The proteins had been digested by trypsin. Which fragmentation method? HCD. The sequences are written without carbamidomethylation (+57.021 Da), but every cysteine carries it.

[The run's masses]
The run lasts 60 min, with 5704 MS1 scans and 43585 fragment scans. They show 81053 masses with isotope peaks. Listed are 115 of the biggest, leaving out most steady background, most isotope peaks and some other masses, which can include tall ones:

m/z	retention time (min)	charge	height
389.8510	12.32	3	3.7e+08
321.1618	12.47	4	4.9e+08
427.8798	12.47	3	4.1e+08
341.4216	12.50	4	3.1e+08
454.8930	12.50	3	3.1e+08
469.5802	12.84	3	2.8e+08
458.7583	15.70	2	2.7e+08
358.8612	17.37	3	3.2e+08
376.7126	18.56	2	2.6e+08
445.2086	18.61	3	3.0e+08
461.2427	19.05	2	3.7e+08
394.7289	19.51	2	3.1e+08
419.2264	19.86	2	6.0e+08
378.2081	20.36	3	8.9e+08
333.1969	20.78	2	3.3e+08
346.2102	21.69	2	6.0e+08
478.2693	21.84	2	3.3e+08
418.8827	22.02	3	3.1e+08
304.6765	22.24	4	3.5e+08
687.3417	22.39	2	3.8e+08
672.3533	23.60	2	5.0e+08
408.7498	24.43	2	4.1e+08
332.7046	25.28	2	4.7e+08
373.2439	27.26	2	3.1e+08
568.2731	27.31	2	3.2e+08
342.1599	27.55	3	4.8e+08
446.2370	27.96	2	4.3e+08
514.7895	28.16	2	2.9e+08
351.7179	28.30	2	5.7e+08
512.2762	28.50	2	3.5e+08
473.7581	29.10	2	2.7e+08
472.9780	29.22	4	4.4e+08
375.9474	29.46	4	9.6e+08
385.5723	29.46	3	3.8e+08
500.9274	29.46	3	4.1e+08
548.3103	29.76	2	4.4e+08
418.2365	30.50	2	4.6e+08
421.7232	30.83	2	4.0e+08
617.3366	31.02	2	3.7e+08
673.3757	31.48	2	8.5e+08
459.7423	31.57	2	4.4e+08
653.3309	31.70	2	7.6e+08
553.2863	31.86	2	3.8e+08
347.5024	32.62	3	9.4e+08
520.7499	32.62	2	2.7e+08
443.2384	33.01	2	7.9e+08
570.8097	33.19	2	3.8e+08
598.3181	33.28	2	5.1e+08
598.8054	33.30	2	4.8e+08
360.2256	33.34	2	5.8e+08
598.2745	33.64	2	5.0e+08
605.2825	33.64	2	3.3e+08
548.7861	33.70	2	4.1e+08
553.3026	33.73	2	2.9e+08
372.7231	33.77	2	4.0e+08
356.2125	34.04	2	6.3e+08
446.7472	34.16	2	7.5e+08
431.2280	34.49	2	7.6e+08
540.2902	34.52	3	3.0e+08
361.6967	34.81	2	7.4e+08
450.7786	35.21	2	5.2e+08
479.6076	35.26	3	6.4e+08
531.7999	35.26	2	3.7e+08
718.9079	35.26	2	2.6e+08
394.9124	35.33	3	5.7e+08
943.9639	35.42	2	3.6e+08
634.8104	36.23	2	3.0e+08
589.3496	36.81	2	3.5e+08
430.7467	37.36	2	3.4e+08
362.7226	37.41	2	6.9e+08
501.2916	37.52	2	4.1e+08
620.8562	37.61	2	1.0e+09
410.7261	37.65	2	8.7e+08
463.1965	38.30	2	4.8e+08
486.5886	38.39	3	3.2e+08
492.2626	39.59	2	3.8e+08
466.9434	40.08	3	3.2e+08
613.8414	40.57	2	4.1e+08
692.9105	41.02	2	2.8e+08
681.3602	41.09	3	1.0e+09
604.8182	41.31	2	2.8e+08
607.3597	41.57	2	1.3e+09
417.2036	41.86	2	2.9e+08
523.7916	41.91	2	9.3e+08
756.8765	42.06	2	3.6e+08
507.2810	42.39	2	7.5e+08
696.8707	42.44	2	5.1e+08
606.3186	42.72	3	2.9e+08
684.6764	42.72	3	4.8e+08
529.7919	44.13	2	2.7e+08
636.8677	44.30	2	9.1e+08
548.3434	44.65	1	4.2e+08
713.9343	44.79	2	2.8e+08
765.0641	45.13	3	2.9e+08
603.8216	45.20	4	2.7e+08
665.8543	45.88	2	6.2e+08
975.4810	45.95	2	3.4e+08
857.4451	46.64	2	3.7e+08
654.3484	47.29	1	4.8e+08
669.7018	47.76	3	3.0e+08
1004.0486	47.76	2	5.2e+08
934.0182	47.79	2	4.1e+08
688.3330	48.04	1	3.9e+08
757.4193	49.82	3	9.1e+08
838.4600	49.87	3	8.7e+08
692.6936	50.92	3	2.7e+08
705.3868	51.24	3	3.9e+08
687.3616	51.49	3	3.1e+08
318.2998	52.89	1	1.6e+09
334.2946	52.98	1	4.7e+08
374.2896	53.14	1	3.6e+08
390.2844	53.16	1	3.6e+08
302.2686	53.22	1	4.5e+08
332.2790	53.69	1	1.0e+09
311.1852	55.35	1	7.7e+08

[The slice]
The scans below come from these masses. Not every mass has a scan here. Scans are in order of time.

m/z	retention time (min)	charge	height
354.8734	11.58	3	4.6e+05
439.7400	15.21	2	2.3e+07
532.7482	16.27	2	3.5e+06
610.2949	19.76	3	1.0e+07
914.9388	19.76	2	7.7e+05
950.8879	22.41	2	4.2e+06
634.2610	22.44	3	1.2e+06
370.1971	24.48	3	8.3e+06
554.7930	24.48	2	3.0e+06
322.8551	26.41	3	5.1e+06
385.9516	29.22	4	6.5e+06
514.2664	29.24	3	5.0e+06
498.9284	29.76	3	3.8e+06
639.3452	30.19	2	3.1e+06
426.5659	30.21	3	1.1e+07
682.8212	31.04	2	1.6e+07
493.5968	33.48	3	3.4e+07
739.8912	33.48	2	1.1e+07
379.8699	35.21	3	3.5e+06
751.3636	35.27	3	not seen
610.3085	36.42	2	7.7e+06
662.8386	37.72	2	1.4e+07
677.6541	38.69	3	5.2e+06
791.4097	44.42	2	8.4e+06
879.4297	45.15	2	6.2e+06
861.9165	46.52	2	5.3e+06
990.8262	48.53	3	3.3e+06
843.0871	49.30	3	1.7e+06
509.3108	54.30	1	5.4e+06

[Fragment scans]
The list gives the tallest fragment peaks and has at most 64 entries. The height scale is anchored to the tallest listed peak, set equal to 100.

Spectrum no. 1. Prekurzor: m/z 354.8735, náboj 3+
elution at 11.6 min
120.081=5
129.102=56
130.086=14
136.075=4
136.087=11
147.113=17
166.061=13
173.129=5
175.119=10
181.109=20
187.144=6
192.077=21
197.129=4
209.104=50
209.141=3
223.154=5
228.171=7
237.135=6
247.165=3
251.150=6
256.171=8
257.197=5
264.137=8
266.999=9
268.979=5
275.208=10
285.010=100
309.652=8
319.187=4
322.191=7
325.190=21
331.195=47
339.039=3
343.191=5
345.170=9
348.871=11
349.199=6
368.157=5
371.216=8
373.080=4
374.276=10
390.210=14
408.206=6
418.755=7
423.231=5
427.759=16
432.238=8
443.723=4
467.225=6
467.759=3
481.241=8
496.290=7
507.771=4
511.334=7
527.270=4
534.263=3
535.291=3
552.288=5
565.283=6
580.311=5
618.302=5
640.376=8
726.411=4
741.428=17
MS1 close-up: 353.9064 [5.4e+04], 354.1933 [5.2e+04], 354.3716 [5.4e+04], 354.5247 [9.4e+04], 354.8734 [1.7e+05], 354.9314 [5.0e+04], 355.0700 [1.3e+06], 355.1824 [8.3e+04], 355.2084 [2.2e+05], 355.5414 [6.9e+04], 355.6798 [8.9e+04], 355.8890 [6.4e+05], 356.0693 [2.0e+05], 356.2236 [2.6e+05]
Peak assignments: 147.113 (y1 +K), 275.208 (y2 +K), 374.276 (y3 +V), 511.334 (y4 +H), 256.171 (y4²⁺), 640.376 (y5 +E), 741.428 (y6 +T), 371.216 (y6²⁺), 427.759 (y7²⁺ +L), 496.290 (y8²⁺ +H), 331.195 (y8³⁺), 209.104 (b2 +AH), 322.191 (b3 +L), 423.231 (b4 +T), 552.288 (b5 +E), 345.170 (b6²⁺ +H), 129.102 (y1-H2O), 130.086 (y1-NH3), 257.197 (y2-H2O), 418.755 (y7-H2O²⁺), 534.263 (b5-H2O), 181.109 (a2), 348.871 (prec-H2O³⁺), 349.199 (prec-NH3³⁺), 368.157 (int. TEH), 467.225 (int. TEHV), 481.241 (int. HLTE)
Matches: {"AHLTEHVKK": "99%"}

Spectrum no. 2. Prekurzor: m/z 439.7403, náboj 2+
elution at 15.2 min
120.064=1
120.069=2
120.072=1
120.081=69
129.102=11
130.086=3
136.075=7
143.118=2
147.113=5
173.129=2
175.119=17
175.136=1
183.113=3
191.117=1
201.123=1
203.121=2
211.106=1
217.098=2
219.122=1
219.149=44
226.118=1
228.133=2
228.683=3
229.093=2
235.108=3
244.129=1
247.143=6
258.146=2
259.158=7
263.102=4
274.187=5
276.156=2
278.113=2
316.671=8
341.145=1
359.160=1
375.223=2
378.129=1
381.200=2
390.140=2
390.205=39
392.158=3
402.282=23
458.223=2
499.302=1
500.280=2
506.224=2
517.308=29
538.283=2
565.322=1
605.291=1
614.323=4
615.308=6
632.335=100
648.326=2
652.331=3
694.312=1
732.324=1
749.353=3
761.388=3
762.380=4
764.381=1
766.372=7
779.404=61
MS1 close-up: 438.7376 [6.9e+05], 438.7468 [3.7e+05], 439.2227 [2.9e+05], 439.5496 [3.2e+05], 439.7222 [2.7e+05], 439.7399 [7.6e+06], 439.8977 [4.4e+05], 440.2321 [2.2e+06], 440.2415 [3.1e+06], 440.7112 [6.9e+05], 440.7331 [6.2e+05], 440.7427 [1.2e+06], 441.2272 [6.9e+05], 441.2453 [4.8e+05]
Peak assignments: 175.119 (y1 +R), 274.187 (y2 +V), 402.282 (y3 +K), 517.308 (y4 +D), 259.158 (y4²⁺), 632.335 (y5 +D), 316.671 (y5²⁺), 779.404 (y6 +F), 390.205 (y6²⁺), 247.143 (b2 +VF), 605.291 (b5 +DDK), 499.302 (y4-H2O), 500.280 (y4-NH3), 614.323 (y5-H2O), 615.308 (y5-NH3), 761.388 (y6-H2O), 762.380 (y6-NH3), 381.200 (y6-H2O²⁺), 219.149 (a2), 235.108 (int. FD-CO), 244.129 (int. DK), 263.102 (int. FD), 378.129 (int. FDD), 458.223 (int. DDKV), 506.224 (int. FDDK), 120.081 (imm. F)
Matches: {"VFDDKVR": "99%"}

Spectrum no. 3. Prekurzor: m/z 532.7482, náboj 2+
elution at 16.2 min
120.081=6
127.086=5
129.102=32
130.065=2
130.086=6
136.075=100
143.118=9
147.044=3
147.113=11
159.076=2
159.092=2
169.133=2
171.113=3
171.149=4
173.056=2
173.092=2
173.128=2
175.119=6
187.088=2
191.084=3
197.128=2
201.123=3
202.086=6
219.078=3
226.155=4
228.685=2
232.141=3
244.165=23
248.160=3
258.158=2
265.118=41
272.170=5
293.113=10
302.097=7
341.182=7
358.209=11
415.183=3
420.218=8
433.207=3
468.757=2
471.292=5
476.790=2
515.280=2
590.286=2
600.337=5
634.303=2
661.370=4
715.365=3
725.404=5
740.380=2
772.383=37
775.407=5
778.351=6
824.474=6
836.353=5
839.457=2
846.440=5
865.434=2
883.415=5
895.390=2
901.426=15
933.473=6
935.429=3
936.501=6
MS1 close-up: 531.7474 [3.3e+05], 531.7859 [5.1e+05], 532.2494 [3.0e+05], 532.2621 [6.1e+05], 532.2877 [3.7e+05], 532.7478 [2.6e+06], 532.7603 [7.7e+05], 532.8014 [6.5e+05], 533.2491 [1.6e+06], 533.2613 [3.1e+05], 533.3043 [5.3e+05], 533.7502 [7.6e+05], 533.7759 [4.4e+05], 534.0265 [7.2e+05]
Peak assignments: 147.113 (y1 +K), 244.165 (y2 +P), 358.209 (y3 +N), 471.292 (y4 +I), 600.337 (y5 +E), 715.365 (y6 +D), 772.383 (y7 +G), 901.426 (y8 +E), 293.113 (b2 +YE), 129.102 (y1-H2O), 130.086 (y1-NH3), 226.155 (y2-H2O), 341.182 (y3-NH3), 883.415 (y8-H2O), 265.118 (a2), 173.056 (int. GD), 302.097 (int. EGD), 415.183 (int. GDEI), 136.075 (imm. Y)
Matches: {"YEGDEINPK": "99%"}

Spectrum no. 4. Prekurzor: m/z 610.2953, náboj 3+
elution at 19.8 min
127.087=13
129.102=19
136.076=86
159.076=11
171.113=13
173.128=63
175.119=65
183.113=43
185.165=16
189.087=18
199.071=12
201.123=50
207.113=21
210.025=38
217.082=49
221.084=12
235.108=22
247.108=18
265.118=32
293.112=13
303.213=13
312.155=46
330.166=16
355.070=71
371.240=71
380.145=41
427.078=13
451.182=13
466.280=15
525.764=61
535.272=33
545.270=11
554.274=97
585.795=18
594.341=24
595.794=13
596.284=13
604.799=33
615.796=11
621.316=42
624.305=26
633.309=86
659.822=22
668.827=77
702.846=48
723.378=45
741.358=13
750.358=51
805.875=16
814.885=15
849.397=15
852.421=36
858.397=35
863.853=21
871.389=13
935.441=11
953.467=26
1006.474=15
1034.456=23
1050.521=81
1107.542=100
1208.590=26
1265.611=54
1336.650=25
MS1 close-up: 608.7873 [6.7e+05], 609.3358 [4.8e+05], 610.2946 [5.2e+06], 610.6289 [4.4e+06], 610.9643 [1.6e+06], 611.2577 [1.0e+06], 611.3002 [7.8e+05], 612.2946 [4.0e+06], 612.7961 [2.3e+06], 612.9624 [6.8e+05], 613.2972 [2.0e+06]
Peak assignments: 175.119 (y1 +R), 303.213 (y2 +K), 466.280 (y3 +Y), 594.341 (y4 +Q), 723.378 (y5 +E), 852.421 (y6 +E), 953.467 (y7 +T), 1050.521 (y8 +P), 525.764 (y8²⁺), 1107.542 (y9 +G), 554.274 (y9²⁺), 1208.590 (y10 +T), 604.799 (y10²⁺), 1265.611 (y11 +G), 633.309 (y11²⁺), 1336.650 (y12 +A), 668.827 (y12²⁺), 750.358 (y13²⁺ +Y), 814.885 (y14²⁺ +E), 858.397 (y15²⁺ +S), 201.123 (b2 +IS), 330.166 (b3 +E), 545.270 (y9-H2O²⁺), 595.794 (y10-H2O²⁺), 596.284 (y10-NH3²⁺), 624.305 (y11-H2O²⁺), 659.822 (y12-H2O²⁺), 741.358 (y13-H2O²⁺), 805.875 (y14-H2O²⁺), 849.397 (y15-H2O²⁺), 183.113 (b2-H2O), 312.155 (b3-H2O), 173.128 (a2), 159.076 (int. GT), 189.087 (int. SE-CO), 199.071 (int. SE-H2O), 207.113 (int. YA-CO), 217.082 (int. SE), 235.108 (int. YA), 265.118 (int. EY-CO), 293.112 (int. EY), 380.145 (int. SEY), 451.182 (int. SEYA), 136.076 (imm. Y)
Matches: {"ISEYAGTGPTEEQYKR": "99%"}

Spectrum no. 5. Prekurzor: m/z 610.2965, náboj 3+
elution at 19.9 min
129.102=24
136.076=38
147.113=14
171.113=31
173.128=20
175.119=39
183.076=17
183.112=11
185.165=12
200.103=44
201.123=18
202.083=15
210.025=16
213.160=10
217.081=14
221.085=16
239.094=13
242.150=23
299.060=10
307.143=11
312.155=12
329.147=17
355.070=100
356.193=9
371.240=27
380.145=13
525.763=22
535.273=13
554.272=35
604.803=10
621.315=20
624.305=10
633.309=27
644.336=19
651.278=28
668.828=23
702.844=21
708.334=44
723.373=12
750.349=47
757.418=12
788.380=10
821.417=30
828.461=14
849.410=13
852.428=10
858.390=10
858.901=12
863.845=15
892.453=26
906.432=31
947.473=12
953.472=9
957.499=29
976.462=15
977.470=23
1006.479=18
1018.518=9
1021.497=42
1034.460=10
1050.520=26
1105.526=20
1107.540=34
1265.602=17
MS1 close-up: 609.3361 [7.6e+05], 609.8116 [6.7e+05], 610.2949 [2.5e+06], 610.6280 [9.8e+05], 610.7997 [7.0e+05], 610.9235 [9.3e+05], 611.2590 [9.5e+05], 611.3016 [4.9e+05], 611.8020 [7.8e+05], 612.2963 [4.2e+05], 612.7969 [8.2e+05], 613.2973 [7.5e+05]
The same precursor as scan 4 and at about the same time. The peaks in common include that scan's y9, y9²⁺, y10²⁺, y11, y11²⁺, y12²⁺, y13²⁺ and y15²⁺.
Peak assignments: 175.119 (y1 +R), 723.373 (y5), 852.428 (y6 +E), 953.472 (y7 +T), 1050.520 (y8 +P), 525.763 (y8²⁺), 1107.540 (y9 +G), 554.272 (y9²⁺), 604.803 (y10²⁺ +T), 1265.602 (y11 +G), 633.309 (y11²⁺), 668.828 (y12²⁺ +A), 750.349 (y13²⁺ +Y), 858.390 (y15²⁺ +SE), 201.123 (b2 +IS), 977.470 (b10), 624.305 (y11-H2O²⁺), 183.112 (b2-H2O), 312.155 (b3-H2O), 173.128 (a2), 380.145 (int. SEY), 136.076 (imm. Y)
Matches: {"ISEYAGTGPTEEQYKR": "99%"}

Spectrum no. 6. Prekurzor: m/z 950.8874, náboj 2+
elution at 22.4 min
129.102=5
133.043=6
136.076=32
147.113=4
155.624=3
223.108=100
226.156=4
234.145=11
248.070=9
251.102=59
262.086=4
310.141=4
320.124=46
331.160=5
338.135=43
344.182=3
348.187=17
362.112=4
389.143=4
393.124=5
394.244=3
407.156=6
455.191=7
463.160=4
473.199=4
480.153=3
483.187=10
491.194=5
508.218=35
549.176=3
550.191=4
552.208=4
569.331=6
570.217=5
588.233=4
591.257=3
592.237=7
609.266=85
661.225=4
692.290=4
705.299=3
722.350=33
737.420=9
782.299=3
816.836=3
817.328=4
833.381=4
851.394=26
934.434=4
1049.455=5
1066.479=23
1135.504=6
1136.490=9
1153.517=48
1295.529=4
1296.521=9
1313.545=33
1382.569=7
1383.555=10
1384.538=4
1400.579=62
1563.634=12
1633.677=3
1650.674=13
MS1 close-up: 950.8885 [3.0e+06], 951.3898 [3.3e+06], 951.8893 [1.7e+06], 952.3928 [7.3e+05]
Peak assignments: 147.113 (y1 +K), 234.145 (y2 +S), 348.187 (y3 +N), 508.218 (y4 +C), 609.266 (y5 +T), 722.350 (y6 +I), 851.394 (y7 +E), 1066.479 (y9 +NT), 1153.517 (y10 +S), 1313.545 (y11 +C), 1400.579 (y12 +S), 1563.634 (y13 +Y), 1650.674 (y14 +S), 251.102 (b2 +SY), 338.135 (b3 +S), 588.233 (b5 +YS), 129.102 (y1-H2O), 331.160 (y3-NH3), 491.194 (y4-NH3), 591.257 (y5-H2O), 592.237 (y5-NH3), 833.381 (y7-H2O), 934.434 (y8-H2O), 1049.455 (y9-NH3), 1135.504 (y10-H2O), 1136.490 (y10-NH3), 1295.529 (y11-H2O), 1296.521 (y11-NH3), 1382.569 (y12-H2O), 1383.555 (y12-NH3), 816.836 (y14-H2O²⁺), 817.328 (y14-NH3²⁺), 320.124 (b3-H2O), 483.187 (b4-H2O), 570.217 (b5-H2O), 223.108 (a2), 310.141 (a3), 248.070 (int. SC), 262.086 (int. TC), 344.182 (int. TEI), 362.112 (int. CSN), 463.160 (int. CSNT), 133.043 (imm. C(cam)), 136.076 (imm. Y)
Matches: {"SYSYSCSNTEITCNSK": "99%"}

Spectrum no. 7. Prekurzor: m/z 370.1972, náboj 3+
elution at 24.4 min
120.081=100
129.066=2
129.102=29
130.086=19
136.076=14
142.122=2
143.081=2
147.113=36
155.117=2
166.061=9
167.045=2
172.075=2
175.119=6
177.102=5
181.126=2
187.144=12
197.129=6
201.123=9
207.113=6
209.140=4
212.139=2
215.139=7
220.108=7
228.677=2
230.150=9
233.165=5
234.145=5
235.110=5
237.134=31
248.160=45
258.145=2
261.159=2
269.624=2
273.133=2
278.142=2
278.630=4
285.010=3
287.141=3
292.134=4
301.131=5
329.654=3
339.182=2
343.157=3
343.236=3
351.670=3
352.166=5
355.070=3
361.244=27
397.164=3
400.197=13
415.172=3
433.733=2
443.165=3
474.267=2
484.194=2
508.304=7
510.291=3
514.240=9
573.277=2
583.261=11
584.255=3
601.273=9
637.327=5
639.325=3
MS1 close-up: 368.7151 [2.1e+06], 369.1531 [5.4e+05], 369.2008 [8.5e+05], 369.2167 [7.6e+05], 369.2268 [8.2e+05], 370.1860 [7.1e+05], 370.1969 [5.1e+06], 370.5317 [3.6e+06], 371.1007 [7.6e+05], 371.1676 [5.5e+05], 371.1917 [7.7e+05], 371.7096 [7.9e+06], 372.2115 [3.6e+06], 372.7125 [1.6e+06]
Peak assignments: 147.113 (y1 +K), 248.160 (y2 +T), 361.244 (y3 +I), 181.126 (y3²⁺), 237.134 (b2 +VH), 400.197 (b3 +Y), 514.240 (b4 +N), 601.273 (b5 +S), 129.102 (y1-H2O), 130.086 (y1-NH3), 230.150 (y2-H2O), 343.236 (y3-H2O), 583.261 (b5-H2O), 292.134 (b5-H2O²⁺), 209.140 (a2), 573.277 (a5), 187.144 (int. IT-CO), 197.129 (int. IT-H2O), 215.139 (int. IT), 233.165 (int. FI-CO), 261.159 (int. FI), 273.133 (int. HY-CO), 301.131 (int. HY), 415.172 (int. HYN), 120.081 (imm. F), 136.076 (imm. Y)
Matches: {"VHYNSFITK": "99%"}

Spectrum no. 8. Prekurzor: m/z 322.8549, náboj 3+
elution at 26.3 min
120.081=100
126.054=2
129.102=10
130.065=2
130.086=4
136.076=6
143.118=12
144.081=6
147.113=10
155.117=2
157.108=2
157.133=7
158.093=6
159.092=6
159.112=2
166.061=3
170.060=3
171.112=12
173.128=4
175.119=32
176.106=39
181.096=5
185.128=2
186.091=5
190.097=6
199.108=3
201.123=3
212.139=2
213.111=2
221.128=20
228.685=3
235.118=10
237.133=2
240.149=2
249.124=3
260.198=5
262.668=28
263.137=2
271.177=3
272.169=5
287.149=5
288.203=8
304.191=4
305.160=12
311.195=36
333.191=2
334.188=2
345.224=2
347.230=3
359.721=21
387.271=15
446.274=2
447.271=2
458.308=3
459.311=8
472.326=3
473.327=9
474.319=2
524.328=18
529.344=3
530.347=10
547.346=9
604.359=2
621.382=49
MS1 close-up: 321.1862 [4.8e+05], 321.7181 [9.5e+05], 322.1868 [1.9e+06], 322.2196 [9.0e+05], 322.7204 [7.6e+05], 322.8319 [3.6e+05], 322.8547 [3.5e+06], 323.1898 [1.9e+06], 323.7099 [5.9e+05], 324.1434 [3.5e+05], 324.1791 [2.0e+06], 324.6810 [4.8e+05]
Peak assignments: 175.119 (y1 +R), 288.203 (y2 +I), 387.271 (y3 +V), 524.328 (y4 +H), 262.668 (y4²⁺), 621.382 (y5 +P), 311.195 (y5²⁺), 359.721 (y6²⁺ +P), 240.149 (y6³⁺), 249.124 (b2 +FT), 157.108 (y1-H2O), 158.093 (y1-NH3), 271.177 (y2-NH3), 604.359 (y5-NH3), 221.128 (a2), 171.112 (int. TP-CO), 181.096 (int. TP-H2O), 199.108 (int. TP), 235.118 (int. PH), 237.133 (int. HV), 334.188 (int. PHV), 447.271 (int. PHVI), 120.081 (imm. F)
Matches: {"FTPPHVIR": "99%"}

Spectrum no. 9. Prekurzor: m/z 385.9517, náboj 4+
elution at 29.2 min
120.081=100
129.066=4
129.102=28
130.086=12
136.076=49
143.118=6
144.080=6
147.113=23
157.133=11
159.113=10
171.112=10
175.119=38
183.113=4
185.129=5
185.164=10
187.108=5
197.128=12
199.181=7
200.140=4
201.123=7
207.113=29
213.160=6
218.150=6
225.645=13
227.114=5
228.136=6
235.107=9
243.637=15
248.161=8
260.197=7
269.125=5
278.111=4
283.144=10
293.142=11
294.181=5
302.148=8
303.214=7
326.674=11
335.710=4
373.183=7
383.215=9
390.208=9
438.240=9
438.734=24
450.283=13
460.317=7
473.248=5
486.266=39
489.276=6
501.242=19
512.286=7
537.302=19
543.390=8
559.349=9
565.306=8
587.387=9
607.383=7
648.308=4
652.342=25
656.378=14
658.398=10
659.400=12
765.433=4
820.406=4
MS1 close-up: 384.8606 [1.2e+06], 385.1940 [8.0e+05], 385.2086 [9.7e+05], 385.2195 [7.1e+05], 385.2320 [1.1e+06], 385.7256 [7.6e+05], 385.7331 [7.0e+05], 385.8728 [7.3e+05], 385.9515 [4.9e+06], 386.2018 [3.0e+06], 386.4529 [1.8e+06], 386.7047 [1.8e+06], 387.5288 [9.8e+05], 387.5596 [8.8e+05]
Peak assignments: 175.119 (y1 +R), 303.214 (y2 +K), 450.283 (y3 +F), 225.645 (y3²⁺), 565.306 (y4 +D), 652.342 (y5 +S), 326.674 (y5²⁺), 383.215 (y6²⁺ +L), 390.208 (y9³⁺ +QFQ), 373.183 (b3 +SRE), 501.242 (b4 +Q), 648.308 (b5 +F), 438.240 (y7-H2O²⁺), 438.734 (y7-NH3²⁺), 227.114 (b2-NH3), 473.248 (a4), 120.081 (imm. F)
Matches: {"SREQFQLSDFKR": "99%"}

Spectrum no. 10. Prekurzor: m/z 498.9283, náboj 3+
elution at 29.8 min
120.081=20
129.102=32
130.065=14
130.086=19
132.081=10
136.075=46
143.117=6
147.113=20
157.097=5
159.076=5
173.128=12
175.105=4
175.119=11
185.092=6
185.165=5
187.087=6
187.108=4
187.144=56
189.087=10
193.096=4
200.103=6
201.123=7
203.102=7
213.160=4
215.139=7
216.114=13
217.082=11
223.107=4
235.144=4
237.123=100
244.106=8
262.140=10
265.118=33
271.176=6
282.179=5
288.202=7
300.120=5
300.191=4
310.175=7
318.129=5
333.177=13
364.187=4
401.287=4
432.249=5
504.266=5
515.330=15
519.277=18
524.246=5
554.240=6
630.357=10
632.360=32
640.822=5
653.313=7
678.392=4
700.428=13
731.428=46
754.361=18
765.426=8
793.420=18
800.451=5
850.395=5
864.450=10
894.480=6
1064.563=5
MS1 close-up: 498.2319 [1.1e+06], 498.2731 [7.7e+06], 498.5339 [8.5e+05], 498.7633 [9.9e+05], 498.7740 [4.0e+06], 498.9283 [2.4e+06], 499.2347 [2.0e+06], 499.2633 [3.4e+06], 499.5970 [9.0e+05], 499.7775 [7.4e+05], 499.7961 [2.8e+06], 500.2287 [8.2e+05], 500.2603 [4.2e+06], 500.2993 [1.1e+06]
Peak assignments: 147.113 (y1 +K), 864.450 (y7), 1064.563 (y9 +TV), 640.822 (y11²⁺ +SE), 215.139 (b2 +TI), 129.102 (y1-H2O), 130.086 (y1-NH3), 800.451 (y7-CH4SO), 187.144 (a2)
Matches: {"TISETVDM[Oxidation]DVLKK": "90%"}

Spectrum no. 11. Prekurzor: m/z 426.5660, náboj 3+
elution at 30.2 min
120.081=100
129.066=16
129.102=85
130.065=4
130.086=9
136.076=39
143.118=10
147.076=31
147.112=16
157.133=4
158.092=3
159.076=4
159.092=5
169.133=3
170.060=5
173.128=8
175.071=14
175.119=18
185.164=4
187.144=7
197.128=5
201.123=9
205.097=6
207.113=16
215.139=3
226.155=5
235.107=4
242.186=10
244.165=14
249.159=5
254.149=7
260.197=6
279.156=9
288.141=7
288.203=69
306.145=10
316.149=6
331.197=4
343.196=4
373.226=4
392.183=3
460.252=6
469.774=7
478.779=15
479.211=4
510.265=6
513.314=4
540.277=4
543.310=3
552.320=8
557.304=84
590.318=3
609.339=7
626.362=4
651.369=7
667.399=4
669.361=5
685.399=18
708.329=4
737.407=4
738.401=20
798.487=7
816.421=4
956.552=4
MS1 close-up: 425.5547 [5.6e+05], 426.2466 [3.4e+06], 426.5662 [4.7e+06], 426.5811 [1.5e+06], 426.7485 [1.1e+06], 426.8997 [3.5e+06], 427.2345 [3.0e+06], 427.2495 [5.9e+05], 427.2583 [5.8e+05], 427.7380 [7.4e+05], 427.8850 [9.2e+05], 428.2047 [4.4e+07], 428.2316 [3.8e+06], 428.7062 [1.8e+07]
Peak assignments: 175.119 (y1 +R), 288.203 (y2 +L), 460.252 (y4 +GD), 557.304 (y5 +P), 279.156 (y5²⁺), 685.399 (y6 +K), 798.487 (y7 +L), 956.552 (y9 +GT), 478.779 (y9²⁺), 175.071 (b2 +SS), 158.092 (y1-NH3), 540.277 (y5-NH3), 469.774 (y9-H2O²⁺), 543.310 (y10-H2O²⁺), 147.076 (a2), 159.076 (int. GT), 187.144 (int. TL-CO), 197.128 (int. TL-H2O), 205.097 (int. FG), 207.113 (int. SF-CO), 215.139 (int. TL), 226.155 (int. KP), 235.107 (int. SF), 242.186 (int. LK), 306.145 (int. FGT), 120.081 (imm. F)
Matches: {"SSFGTLKPGDLR": "99%"}

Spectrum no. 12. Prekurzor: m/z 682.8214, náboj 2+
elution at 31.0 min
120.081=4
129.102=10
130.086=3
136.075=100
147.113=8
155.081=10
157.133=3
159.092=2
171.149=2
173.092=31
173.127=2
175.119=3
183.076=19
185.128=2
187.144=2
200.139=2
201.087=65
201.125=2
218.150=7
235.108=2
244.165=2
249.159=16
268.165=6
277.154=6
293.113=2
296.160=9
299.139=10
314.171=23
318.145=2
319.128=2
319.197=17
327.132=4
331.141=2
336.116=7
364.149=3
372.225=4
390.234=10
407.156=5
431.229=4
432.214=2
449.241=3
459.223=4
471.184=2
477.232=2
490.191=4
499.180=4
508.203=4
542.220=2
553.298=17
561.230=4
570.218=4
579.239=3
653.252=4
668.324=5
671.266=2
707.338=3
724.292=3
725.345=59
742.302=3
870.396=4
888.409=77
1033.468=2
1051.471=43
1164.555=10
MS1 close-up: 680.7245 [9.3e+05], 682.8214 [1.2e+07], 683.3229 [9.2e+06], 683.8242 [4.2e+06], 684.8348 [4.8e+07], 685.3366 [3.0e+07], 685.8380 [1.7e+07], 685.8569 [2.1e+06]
Peak assignments: 147.113 (y1 +K), 218.150 (y2 +A), 319.197 (y3 +T), 390.234 (y4 +A), 553.298 (y5 +Y), 668.324 (y6 +D), 725.345 (y7 +G), 888.409 (y8 +Y), 1051.471 (y9 +Y), 1164.555 (y10 +L), 201.087 (b2 +EA), 314.171 (b3 +L), 477.232 (b4 +Y), 129.102 (y1-H2O), 130.086 (y1-NH3), 200.139 (y2-H2O), 201.125 (y2-NH3), 372.225 (y4-H2O), 707.338 (y7-H2O), 870.396 (y8-H2O), 1033.468 (y9-H2O), 183.076 (b2-H2O), 296.160 (b3-H2O), 459.223 (b4-H2O), 173.092 (a2), 449.241 (a4), 157.133 (int. AL-CO), 185.128 (int. AL), 235.108 (int. YA), 249.159 (int. LY-CO), 277.154 (int. LY), 299.139 (int. YY-CO), 327.132 (int. YY), 336.116 (int. YGD), 407.156 (int. GDYA), 499.180 (int. YYGD), 136.075 (imm. Y)
Matches: {"EALYYGDYATAK": "99%"}

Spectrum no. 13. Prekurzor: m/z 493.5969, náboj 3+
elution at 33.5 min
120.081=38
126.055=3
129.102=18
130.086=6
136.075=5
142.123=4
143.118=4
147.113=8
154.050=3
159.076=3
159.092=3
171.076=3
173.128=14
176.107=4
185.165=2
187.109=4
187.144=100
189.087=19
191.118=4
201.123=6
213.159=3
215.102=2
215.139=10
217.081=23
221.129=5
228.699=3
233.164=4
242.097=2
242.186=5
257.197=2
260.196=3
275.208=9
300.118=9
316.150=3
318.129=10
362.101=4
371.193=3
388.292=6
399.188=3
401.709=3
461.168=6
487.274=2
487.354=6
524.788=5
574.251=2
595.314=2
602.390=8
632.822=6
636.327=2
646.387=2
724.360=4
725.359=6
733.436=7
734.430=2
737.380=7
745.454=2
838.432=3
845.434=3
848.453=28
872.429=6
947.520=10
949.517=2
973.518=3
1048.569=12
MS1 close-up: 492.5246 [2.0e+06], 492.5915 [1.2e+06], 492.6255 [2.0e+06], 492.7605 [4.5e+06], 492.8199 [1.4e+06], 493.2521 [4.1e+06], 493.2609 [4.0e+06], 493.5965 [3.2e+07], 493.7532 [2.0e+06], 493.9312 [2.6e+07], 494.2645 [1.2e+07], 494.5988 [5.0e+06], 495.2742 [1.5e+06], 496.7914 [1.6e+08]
Relative to scan 10, this peptide measures about 15.99 Da lighter. Recurring here: that scan's b2 and y1. Shifted by that mass, divided by the ion's charge: scan 10's y7 to 848.453, y9 to 1048.569, y11²⁺ to 632.822.
Peak assignments: 147.113 (y1 +K), 275.208 (y2 +K), 388.292 (y3 +L), 487.354 (y4 +V), 602.390 (y5 +D), 848.453 (y7 +DM), 947.520 (y8 +V), 1048.569 (y9 +T), 524.788 (y9²⁺), 632.822 (y11²⁺ +SE), 215.139 (b2 +TI), 129.102 (y1-H2O), 130.086 (y1-NH3), 257.197 (y2-H2O), 187.144 (a2), 173.128 (int. IS-CO), 185.165 (int. VL-CO), 187.109 (int. VD-CO), 189.087 (int. SE-CO), 201.123 (int. IS), 213.159 (int. VL), 215.102 (int. VD), 217.081 (int. SE), 242.186 (int. LK), 300.118 (int. SET-H2O), 316.150 (int. TVD), 318.129 (int. SET), 362.101 (int. DMD), 461.168 (int. VDMD)
Matches: {"TISETVDMDVLKK": "99%"}

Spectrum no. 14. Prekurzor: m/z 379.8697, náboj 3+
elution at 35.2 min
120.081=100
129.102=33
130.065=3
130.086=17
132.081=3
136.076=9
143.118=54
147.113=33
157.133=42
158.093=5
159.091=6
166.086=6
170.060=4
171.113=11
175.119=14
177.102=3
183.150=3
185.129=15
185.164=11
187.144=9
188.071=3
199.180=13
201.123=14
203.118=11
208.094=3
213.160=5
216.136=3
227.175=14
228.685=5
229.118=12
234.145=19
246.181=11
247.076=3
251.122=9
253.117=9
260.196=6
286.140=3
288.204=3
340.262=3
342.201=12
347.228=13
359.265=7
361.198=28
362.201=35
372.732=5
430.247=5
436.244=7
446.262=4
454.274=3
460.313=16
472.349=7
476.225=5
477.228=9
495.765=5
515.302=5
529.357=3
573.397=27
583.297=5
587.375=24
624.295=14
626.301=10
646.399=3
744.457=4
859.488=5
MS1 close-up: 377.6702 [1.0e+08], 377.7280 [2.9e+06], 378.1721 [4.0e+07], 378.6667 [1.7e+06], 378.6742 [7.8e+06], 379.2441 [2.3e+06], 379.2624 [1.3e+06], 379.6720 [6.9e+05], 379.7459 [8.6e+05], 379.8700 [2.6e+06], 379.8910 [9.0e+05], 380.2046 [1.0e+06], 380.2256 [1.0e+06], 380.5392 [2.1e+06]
Peak assignments: no assignments
Matches: none found

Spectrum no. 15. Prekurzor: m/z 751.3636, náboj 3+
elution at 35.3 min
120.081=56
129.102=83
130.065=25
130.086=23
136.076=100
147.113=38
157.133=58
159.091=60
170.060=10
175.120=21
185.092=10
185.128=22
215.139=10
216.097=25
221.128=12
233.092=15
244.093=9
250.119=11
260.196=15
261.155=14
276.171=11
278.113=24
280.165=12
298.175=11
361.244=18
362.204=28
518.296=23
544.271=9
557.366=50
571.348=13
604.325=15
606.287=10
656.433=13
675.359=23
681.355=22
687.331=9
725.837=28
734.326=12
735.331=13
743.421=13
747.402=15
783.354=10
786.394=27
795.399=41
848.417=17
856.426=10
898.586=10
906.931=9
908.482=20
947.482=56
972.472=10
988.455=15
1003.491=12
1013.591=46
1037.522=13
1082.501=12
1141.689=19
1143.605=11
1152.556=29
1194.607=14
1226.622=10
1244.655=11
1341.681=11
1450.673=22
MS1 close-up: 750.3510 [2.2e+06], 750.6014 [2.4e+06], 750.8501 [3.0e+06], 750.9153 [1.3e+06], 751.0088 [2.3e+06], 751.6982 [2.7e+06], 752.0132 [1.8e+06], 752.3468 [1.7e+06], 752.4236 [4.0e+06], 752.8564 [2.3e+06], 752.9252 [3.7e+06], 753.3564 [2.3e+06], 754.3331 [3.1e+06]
Peak assignments: 147.113 (y1 +K), 604.325 (y5), 1082.501 (y9), 1450.673 (y13), 725.837 (y13²⁺), 783.354 (y14²⁺ +D), 185.128 (b2 +AI), 988.455 (b19²⁺), 129.102 (y1-H2O), 130.086 (y1-NH3), 157.133 (a2), 136.076 (imm. Y)
Matches: {"AITTDALDPEAAAEDYKEAEK isolated at M+1": "80%"}

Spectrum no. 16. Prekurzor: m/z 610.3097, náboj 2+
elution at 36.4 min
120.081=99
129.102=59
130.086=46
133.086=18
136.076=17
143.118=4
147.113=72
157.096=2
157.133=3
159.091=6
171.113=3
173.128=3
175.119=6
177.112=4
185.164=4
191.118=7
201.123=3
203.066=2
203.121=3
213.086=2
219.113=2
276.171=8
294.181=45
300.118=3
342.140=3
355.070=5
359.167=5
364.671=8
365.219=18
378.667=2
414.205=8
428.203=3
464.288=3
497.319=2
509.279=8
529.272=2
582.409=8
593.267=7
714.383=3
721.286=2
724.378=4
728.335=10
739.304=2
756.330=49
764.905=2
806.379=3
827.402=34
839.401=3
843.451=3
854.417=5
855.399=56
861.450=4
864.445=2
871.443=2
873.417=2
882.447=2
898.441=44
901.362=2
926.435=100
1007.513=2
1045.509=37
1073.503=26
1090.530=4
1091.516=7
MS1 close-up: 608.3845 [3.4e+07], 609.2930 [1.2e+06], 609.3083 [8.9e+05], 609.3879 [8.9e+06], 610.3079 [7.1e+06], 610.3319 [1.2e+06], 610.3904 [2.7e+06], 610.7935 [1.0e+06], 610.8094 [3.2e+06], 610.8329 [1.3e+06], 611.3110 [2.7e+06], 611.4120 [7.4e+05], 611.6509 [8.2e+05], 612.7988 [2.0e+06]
Peak assignments: 147.113 (y1 +K), 294.181 (y2 +F), 365.219 (y3 +A), 464.288 (y4 +V), 714.383 (y6 +SY), 861.450 (y7 +F), 509.279 (y8²⁺ +R), 203.066 (b2 +SD), 359.167 (b3 +R), 593.267 (b5 +FS), 756.330 (b6 +Y), 378.667 (b6²⁺), 855.399 (b7 +V), 428.203 (b7²⁺), 926.435 (b8 +A), 1073.503 (b9 +F), 129.102 (y1-H2O), 130.086 (y1-NH3), 276.171 (y2-H2O), 342.140 (b3-NH3), 739.304 (b6-NH3), 728.335 (a6), 827.402 (a7), 898.441 (a8), 1045.509 (a9), 143.118 (int. VA-CO), 171.113 (int. VA), 191.118 (int. AF-CO), 219.113 (int. AF), 120.081 (imm. F), 136.076 (imm. Y)
Matches: {"SDRFSYVAFK": "99%"}

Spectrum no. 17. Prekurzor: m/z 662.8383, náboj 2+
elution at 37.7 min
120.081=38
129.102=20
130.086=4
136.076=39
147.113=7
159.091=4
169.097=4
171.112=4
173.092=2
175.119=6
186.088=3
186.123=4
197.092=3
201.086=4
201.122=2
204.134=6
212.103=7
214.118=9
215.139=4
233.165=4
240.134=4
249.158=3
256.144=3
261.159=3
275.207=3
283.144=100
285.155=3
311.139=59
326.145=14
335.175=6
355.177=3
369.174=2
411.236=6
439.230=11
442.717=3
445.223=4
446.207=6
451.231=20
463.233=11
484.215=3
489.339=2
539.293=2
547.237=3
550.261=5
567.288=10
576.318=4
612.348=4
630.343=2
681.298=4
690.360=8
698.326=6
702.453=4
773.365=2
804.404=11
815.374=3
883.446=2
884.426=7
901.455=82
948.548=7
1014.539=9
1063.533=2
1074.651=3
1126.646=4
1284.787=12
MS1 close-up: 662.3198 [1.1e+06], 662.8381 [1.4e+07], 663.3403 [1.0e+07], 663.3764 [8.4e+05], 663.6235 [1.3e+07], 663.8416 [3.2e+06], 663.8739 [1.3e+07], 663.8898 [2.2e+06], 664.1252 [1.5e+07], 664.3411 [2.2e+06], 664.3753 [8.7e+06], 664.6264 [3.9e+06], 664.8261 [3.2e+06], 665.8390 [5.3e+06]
Peak assignments: 147.113 (y1 +K), 204.134 (y2 +G), 335.175 (y3 +M), 463.233 (y4 +Q), 576.318 (y5 +I), 690.360 (y6 +N), 804.404 (y7 +N), 901.455 (y8 +P), 451.231 (y8²⁺), 1014.539 (y9 +I), 311.139 (b2 +FY), 129.102 (y1-H2O), 130.086 (y1-NH3), 186.123 (y2-H2O), 445.223 (y4-H2O), 446.207 (y4-NH3), 884.426 (y8-NH3), 442.717 (y8-NH3²⁺), 283.144 (a2), 212.103 (int. PN), 326.145 (int. PNN), 439.230 (int. IPNN), 567.288 (int. PNNIQ), 698.326 (int. PNNIQM), 120.081 (imm. F), 136.076 (imm. Y)
Matches: {"FYIPNNIQMGK": "99%"}

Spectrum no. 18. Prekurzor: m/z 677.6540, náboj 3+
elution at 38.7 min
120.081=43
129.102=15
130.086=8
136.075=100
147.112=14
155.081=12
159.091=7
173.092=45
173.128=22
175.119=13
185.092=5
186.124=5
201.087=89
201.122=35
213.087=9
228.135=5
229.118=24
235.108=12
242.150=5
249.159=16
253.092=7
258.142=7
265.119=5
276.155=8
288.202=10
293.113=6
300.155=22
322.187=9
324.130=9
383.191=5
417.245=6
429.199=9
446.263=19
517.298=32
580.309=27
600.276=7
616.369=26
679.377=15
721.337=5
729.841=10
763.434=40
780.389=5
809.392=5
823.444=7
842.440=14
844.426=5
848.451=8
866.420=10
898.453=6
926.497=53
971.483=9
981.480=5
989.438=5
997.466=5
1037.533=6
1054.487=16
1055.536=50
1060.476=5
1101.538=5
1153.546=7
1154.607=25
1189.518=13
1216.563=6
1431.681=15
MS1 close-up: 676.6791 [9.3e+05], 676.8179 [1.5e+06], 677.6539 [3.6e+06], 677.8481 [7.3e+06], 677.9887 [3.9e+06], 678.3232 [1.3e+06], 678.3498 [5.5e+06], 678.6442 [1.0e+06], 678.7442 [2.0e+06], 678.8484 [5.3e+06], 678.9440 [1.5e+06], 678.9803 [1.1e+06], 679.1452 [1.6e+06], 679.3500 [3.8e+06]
Peak assignments: 175.119 (y1 +R), 288.202 (y2 +L), 417.245 (y3 +E), 580.309 (y4 +Y), 679.377 (y5 +V), 842.440 (y6 +Y), 971.483 (y7 +E), 1431.681 (y11), 600.276 (b5), 989.438 (b8 +PEY), 1060.476 (b9 +A), 1189.518 (b10 +E), 249.159 (a2), 300.155 (int. LGE), 324.130 (int. GEH), 136.075 (imm. Y)
Matches: {"YLGEHPEYAEYVYELR": "99%"}

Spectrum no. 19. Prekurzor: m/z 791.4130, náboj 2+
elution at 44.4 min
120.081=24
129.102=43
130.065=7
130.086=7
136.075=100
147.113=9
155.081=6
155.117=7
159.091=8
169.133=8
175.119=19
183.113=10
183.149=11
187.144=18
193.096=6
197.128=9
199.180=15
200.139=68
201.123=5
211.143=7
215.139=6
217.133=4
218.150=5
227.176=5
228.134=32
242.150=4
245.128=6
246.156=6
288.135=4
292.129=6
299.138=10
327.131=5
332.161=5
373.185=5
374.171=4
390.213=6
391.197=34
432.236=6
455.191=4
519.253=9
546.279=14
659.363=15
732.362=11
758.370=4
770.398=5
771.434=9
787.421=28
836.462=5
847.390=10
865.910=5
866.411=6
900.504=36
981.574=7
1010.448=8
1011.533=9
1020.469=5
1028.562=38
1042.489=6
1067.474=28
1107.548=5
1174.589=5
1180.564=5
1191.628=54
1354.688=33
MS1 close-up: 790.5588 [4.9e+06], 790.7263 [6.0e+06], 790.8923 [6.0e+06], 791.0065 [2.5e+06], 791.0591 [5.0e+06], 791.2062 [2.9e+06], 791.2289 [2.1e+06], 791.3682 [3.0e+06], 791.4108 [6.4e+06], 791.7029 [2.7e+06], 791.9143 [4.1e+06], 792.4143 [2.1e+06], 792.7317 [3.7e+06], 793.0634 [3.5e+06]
Peak assignments: 175.119 (y1 +R), 246.156 (y2 +A), 432.236 (y3 +W), 546.279 (y4 +N), 659.363 (y5 +L), 787.421 (y6 +Q), 900.504 (y7 +L), 1028.562 (y8 +Q), 1191.628 (y9 +Y), 1354.688 (y10 +Y), 228.134 (b2 +NL), 391.197 (b3 +Y), 770.398 (y6-NH3), 1011.533 (y8-NH3), 1174.589 (y9-NH3), 373.185 (b3-H2O), 374.171 (b3-NH3), 200.139 (a2), 242.150 (int. QL), 292.129 (int. YQ), 299.138 (int. YY-CO), 327.131 (int. YY), 455.191 (int. YYQ), 136.075 (imm. Y), 159.091 (imm. W)
Matches: {"NLYYQLQLNWAR": "99%"}

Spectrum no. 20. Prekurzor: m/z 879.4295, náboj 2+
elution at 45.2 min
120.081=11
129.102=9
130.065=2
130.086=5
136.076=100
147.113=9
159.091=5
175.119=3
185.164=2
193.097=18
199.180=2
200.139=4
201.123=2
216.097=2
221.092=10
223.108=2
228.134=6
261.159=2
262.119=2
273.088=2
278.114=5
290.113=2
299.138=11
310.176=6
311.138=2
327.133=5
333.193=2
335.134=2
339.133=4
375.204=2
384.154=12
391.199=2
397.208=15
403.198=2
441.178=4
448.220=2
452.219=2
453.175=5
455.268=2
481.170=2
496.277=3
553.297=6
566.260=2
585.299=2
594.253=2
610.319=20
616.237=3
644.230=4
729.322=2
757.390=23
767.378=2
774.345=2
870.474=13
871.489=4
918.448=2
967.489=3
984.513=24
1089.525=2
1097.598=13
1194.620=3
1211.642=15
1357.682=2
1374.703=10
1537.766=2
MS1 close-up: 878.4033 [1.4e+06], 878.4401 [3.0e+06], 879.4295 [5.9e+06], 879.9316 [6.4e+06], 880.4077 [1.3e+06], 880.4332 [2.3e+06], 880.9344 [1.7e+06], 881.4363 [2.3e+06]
Peak assignments: 147.113 (y1 +K), 310.176 (y2 +Y), 397.208 (y3 +S), 496.277 (y4 +V), 553.297 (y5 +G), 610.319 (y6 +G), 757.390 (y7 +F), 870.474 (y8 +L), 984.513 (y9 +N), 1097.598 (y10 +L), 1211.642 (y11 +N), 1374.703 (y12 +Y), 1537.766 (y13 +Y), 221.092 (b2 +GY), 384.154 (b3 +Y), 774.345 (b6 +YNL), 129.102 (y1-H2O), 130.086 (y1-NH3), 967.489 (y9-NH3), 1194.620 (y11-NH3), 1357.682 (y12-NH3), 644.230 (b5-NH3), 193.097 (a2), 200.139 (int. NL-CO), 228.134 (int. NL), 261.159 (int. LF), 262.119 (int. FGG), 278.114 (int. YN), 299.138 (int. YY-CO), 327.133 (int. YY), 375.204 (int. NLF), 391.199 (int. YNL), 441.178 (int. YYN), 120.081 (imm. F), 136.076 (imm. Y)
Matches: {"GYYYNLNLFGGVSYK": "99%"}

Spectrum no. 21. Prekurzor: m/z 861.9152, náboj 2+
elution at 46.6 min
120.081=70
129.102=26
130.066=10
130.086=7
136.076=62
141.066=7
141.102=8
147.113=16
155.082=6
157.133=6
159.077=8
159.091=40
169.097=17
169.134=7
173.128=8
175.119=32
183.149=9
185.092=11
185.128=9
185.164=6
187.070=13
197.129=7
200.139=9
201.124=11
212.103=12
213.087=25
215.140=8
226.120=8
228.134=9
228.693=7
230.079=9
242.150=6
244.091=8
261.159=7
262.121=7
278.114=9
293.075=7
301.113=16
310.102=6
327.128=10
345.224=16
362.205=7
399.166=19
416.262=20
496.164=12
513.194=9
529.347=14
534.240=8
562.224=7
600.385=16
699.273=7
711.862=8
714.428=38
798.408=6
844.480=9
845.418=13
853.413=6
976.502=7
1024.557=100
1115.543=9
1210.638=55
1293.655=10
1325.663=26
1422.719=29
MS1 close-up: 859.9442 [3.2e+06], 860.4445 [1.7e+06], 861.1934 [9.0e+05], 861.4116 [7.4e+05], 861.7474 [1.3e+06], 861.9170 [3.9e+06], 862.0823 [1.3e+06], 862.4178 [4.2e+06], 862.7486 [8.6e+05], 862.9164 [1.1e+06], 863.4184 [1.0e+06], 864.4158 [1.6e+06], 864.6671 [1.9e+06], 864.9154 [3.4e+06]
Peak assignments: 175.119 (y1 +R), 345.224 (y3 +GL), 416.262 (y4 +A), 529.347 (y5 +L), 600.385 (y6 +A), 714.428 (y7 +N), 1024.557 (y9 +YF), 1210.638 (y10 +W), 1325.663 (y11 +D), 1422.719 (y12 +P), 711.862 (y12²⁺), 187.070 (b2 +AD), 301.113 (b3 +N), 513.194 (b5 +PD), 699.273 (b6 +W), 496.164 (b5-NH3), 159.077 (a2), 157.133 (int. AL-CO), 185.092 (int. PD-CO), 185.128 (int. AL), 212.103 (int. NP), 213.087 (int. PD), 230.079 (int. DN), 242.150 (int. LAG), 262.121 (int. FN), 327.128 (int. DNP), 399.166 (int. PDW), 120.081 (imm. F), 136.076 (imm. Y), 159.091 (imm. W)
Matches: {"ADNPDWYFNALAGLR": "99%"}

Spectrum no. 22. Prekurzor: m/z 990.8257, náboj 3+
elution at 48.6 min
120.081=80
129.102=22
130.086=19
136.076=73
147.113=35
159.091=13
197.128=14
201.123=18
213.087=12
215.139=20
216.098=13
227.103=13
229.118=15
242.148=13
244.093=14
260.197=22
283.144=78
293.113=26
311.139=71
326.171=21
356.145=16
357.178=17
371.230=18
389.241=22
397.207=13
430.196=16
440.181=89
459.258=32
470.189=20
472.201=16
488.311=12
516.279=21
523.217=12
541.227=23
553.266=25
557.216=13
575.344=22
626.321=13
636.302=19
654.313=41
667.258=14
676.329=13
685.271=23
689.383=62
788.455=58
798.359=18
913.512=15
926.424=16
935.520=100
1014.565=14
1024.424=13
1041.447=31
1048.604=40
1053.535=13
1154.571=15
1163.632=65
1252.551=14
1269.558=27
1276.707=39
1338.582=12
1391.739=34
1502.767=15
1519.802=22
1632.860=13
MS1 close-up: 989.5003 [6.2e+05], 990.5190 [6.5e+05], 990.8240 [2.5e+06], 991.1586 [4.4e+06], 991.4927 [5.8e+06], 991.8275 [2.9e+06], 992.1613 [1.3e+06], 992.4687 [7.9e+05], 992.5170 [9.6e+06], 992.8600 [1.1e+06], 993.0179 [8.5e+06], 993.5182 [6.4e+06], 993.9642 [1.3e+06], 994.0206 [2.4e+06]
Peak assignments: 147.113 (y1 +K), 260.197 (y2 +I), 389.241 (y3 +E), 488.311 (y4 +V), 575.344 (y5 +S), 689.383 (y6 +N), 788.455 (y7 +V), 935.520 (y8 +F), 1048.604 (y9 +I), 1163.632 (y10 +D), 1276.707 (y11 +L), 1391.739 (y12 +D), 1519.802 (y13 +Q), 311.139 (b2 +FY), 440.181 (b3 +E), 553.266 (b4 +I), 654.313 (b5 +T), 1338.582 (b11), 129.102 (y1-H2O), 130.086 (y1-NH3), 371.230 (y3-H2O), 459.258 (y8-H2O²⁺), 1502.767 (y13-NH3), 636.302 (b5-H2O), 283.144 (a2), 626.321 (a5), 197.128 (int. IT-H2O), 201.123 (int. DL-CO), 215.139 (int. IT), 216.098 (int. SQ), 227.103 (int. PE), 229.118 (int. DL), 242.148 (int. QL), 244.093 (int. EN), 293.113 (int. YE), 356.145 (int. PEE), 357.178 (int. LQD), 430.196 (int. NSVE), 470.189 (int. PEEN), 472.201 (int. QDLD), 557.216 (int. PEENS), 120.081 (imm. F), 136.076 (imm. Y)
Matches: {"FYEITPEENSQLQDLDIFVNSVEIK": "99%"}

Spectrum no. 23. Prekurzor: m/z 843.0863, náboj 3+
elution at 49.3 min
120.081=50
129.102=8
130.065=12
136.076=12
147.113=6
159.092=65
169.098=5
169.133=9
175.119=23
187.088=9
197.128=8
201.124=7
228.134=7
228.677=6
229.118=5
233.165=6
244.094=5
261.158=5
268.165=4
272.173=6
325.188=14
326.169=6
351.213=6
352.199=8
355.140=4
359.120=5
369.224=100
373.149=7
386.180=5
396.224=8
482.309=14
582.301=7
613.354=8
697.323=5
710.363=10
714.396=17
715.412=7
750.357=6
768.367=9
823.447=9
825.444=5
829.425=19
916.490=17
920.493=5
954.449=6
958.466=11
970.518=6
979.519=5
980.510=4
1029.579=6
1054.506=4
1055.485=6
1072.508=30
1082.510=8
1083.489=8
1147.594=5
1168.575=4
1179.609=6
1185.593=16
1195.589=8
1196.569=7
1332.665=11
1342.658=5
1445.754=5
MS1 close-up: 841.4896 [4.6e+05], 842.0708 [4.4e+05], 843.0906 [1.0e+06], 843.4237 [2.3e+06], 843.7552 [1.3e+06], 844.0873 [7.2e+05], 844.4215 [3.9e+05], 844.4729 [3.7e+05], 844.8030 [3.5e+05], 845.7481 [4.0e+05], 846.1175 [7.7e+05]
Peak assignments: 175.119 (y1 +R), 272.173 (y2 +P), 369.224 (y3 +P), 482.309 (y4 +I), 613.354 (y5 +M), 714.396 (y6 +T), 829.425 (y7 +D), 958.466 (y8 +E), 1072.508 (y9 +N), 1185.593 (y10 +I), 1332.665 (y11 +F), 1445.754 (y12 +L), 373.149 (b3 +EGW), 768.367 (b7), 954.449 (b8 +W), 1082.510 (b9 +Q), 1195.589 (b10 +L), 1342.658 (b11 +F), 351.213 (y3-H2O), 352.199 (y3-NH3), 1054.506 (y9-H2O), 1055.485 (y9-NH3), 1168.575 (y10-NH3), 355.140 (b3-H2O), 750.357 (b7-H2O), 169.133 (int. PV-CO), 197.128 (int. PV), 228.134 (int. VQ), 233.165 (int. LF-CO), 244.094 (int. NE), 261.158 (int. LF), 325.188 (int. PVQ), 359.120 (int. NED), 386.180 (int. QAW), 396.224 (int. PVQA), 582.301 (int. PVQAW), 710.363 (int. PVQAWQ), 120.081 (imm. F), 159.092 (imm. W)
Matches: {"EGWPVQAWQLFINEDTMIPPR": "99%"}

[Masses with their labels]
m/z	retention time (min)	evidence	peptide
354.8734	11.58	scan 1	AHLTEHVKK
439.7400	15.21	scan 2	VFDDKVR
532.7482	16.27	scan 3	YEGDEINPK
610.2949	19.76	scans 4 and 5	ISEYAGTGPTEEQYKR
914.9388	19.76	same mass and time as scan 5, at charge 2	ISEYAGTGPTEEQYKR
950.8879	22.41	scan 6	SYSYSCSNTEITCNSK
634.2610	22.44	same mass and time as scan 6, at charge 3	SYSYSCSNTEITCNSK
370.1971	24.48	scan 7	VHYNSFITK
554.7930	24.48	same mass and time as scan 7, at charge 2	VHYNSFITK
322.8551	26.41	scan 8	FTPPHVIR
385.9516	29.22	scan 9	SREQFQLSDFKR
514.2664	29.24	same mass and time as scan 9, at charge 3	SREQFQLSDFKR
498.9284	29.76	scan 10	TISETVDM[Oxidation]DVLKK
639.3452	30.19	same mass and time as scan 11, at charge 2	SSFGTLKPGDLR
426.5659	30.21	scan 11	SSFGTLKPGDLR
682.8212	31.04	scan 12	EALYYGDYATAK
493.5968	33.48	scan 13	TISETVDMDVLKK
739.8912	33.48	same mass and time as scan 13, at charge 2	TISETVDMDVLKK
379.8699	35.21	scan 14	unassigned
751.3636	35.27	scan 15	AITTDALDPEAAAEDYKEAEK isolated at M+1 (uncertain)
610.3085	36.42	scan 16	SDRFSYVAFK
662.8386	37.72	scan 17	FYIPNNIQMGK
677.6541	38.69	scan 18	YLGEHPEYAEYVYELR
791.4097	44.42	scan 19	NLYYQLQLNWAR
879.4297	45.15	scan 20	GYYYNLNLFGGVSYK
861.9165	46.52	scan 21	ADNPDWYFNALAGLR
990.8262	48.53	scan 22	FYEITPEENSQLQDLDIFVNSVEIK
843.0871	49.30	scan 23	EGWPVQAWQLFINEDTMIPPR
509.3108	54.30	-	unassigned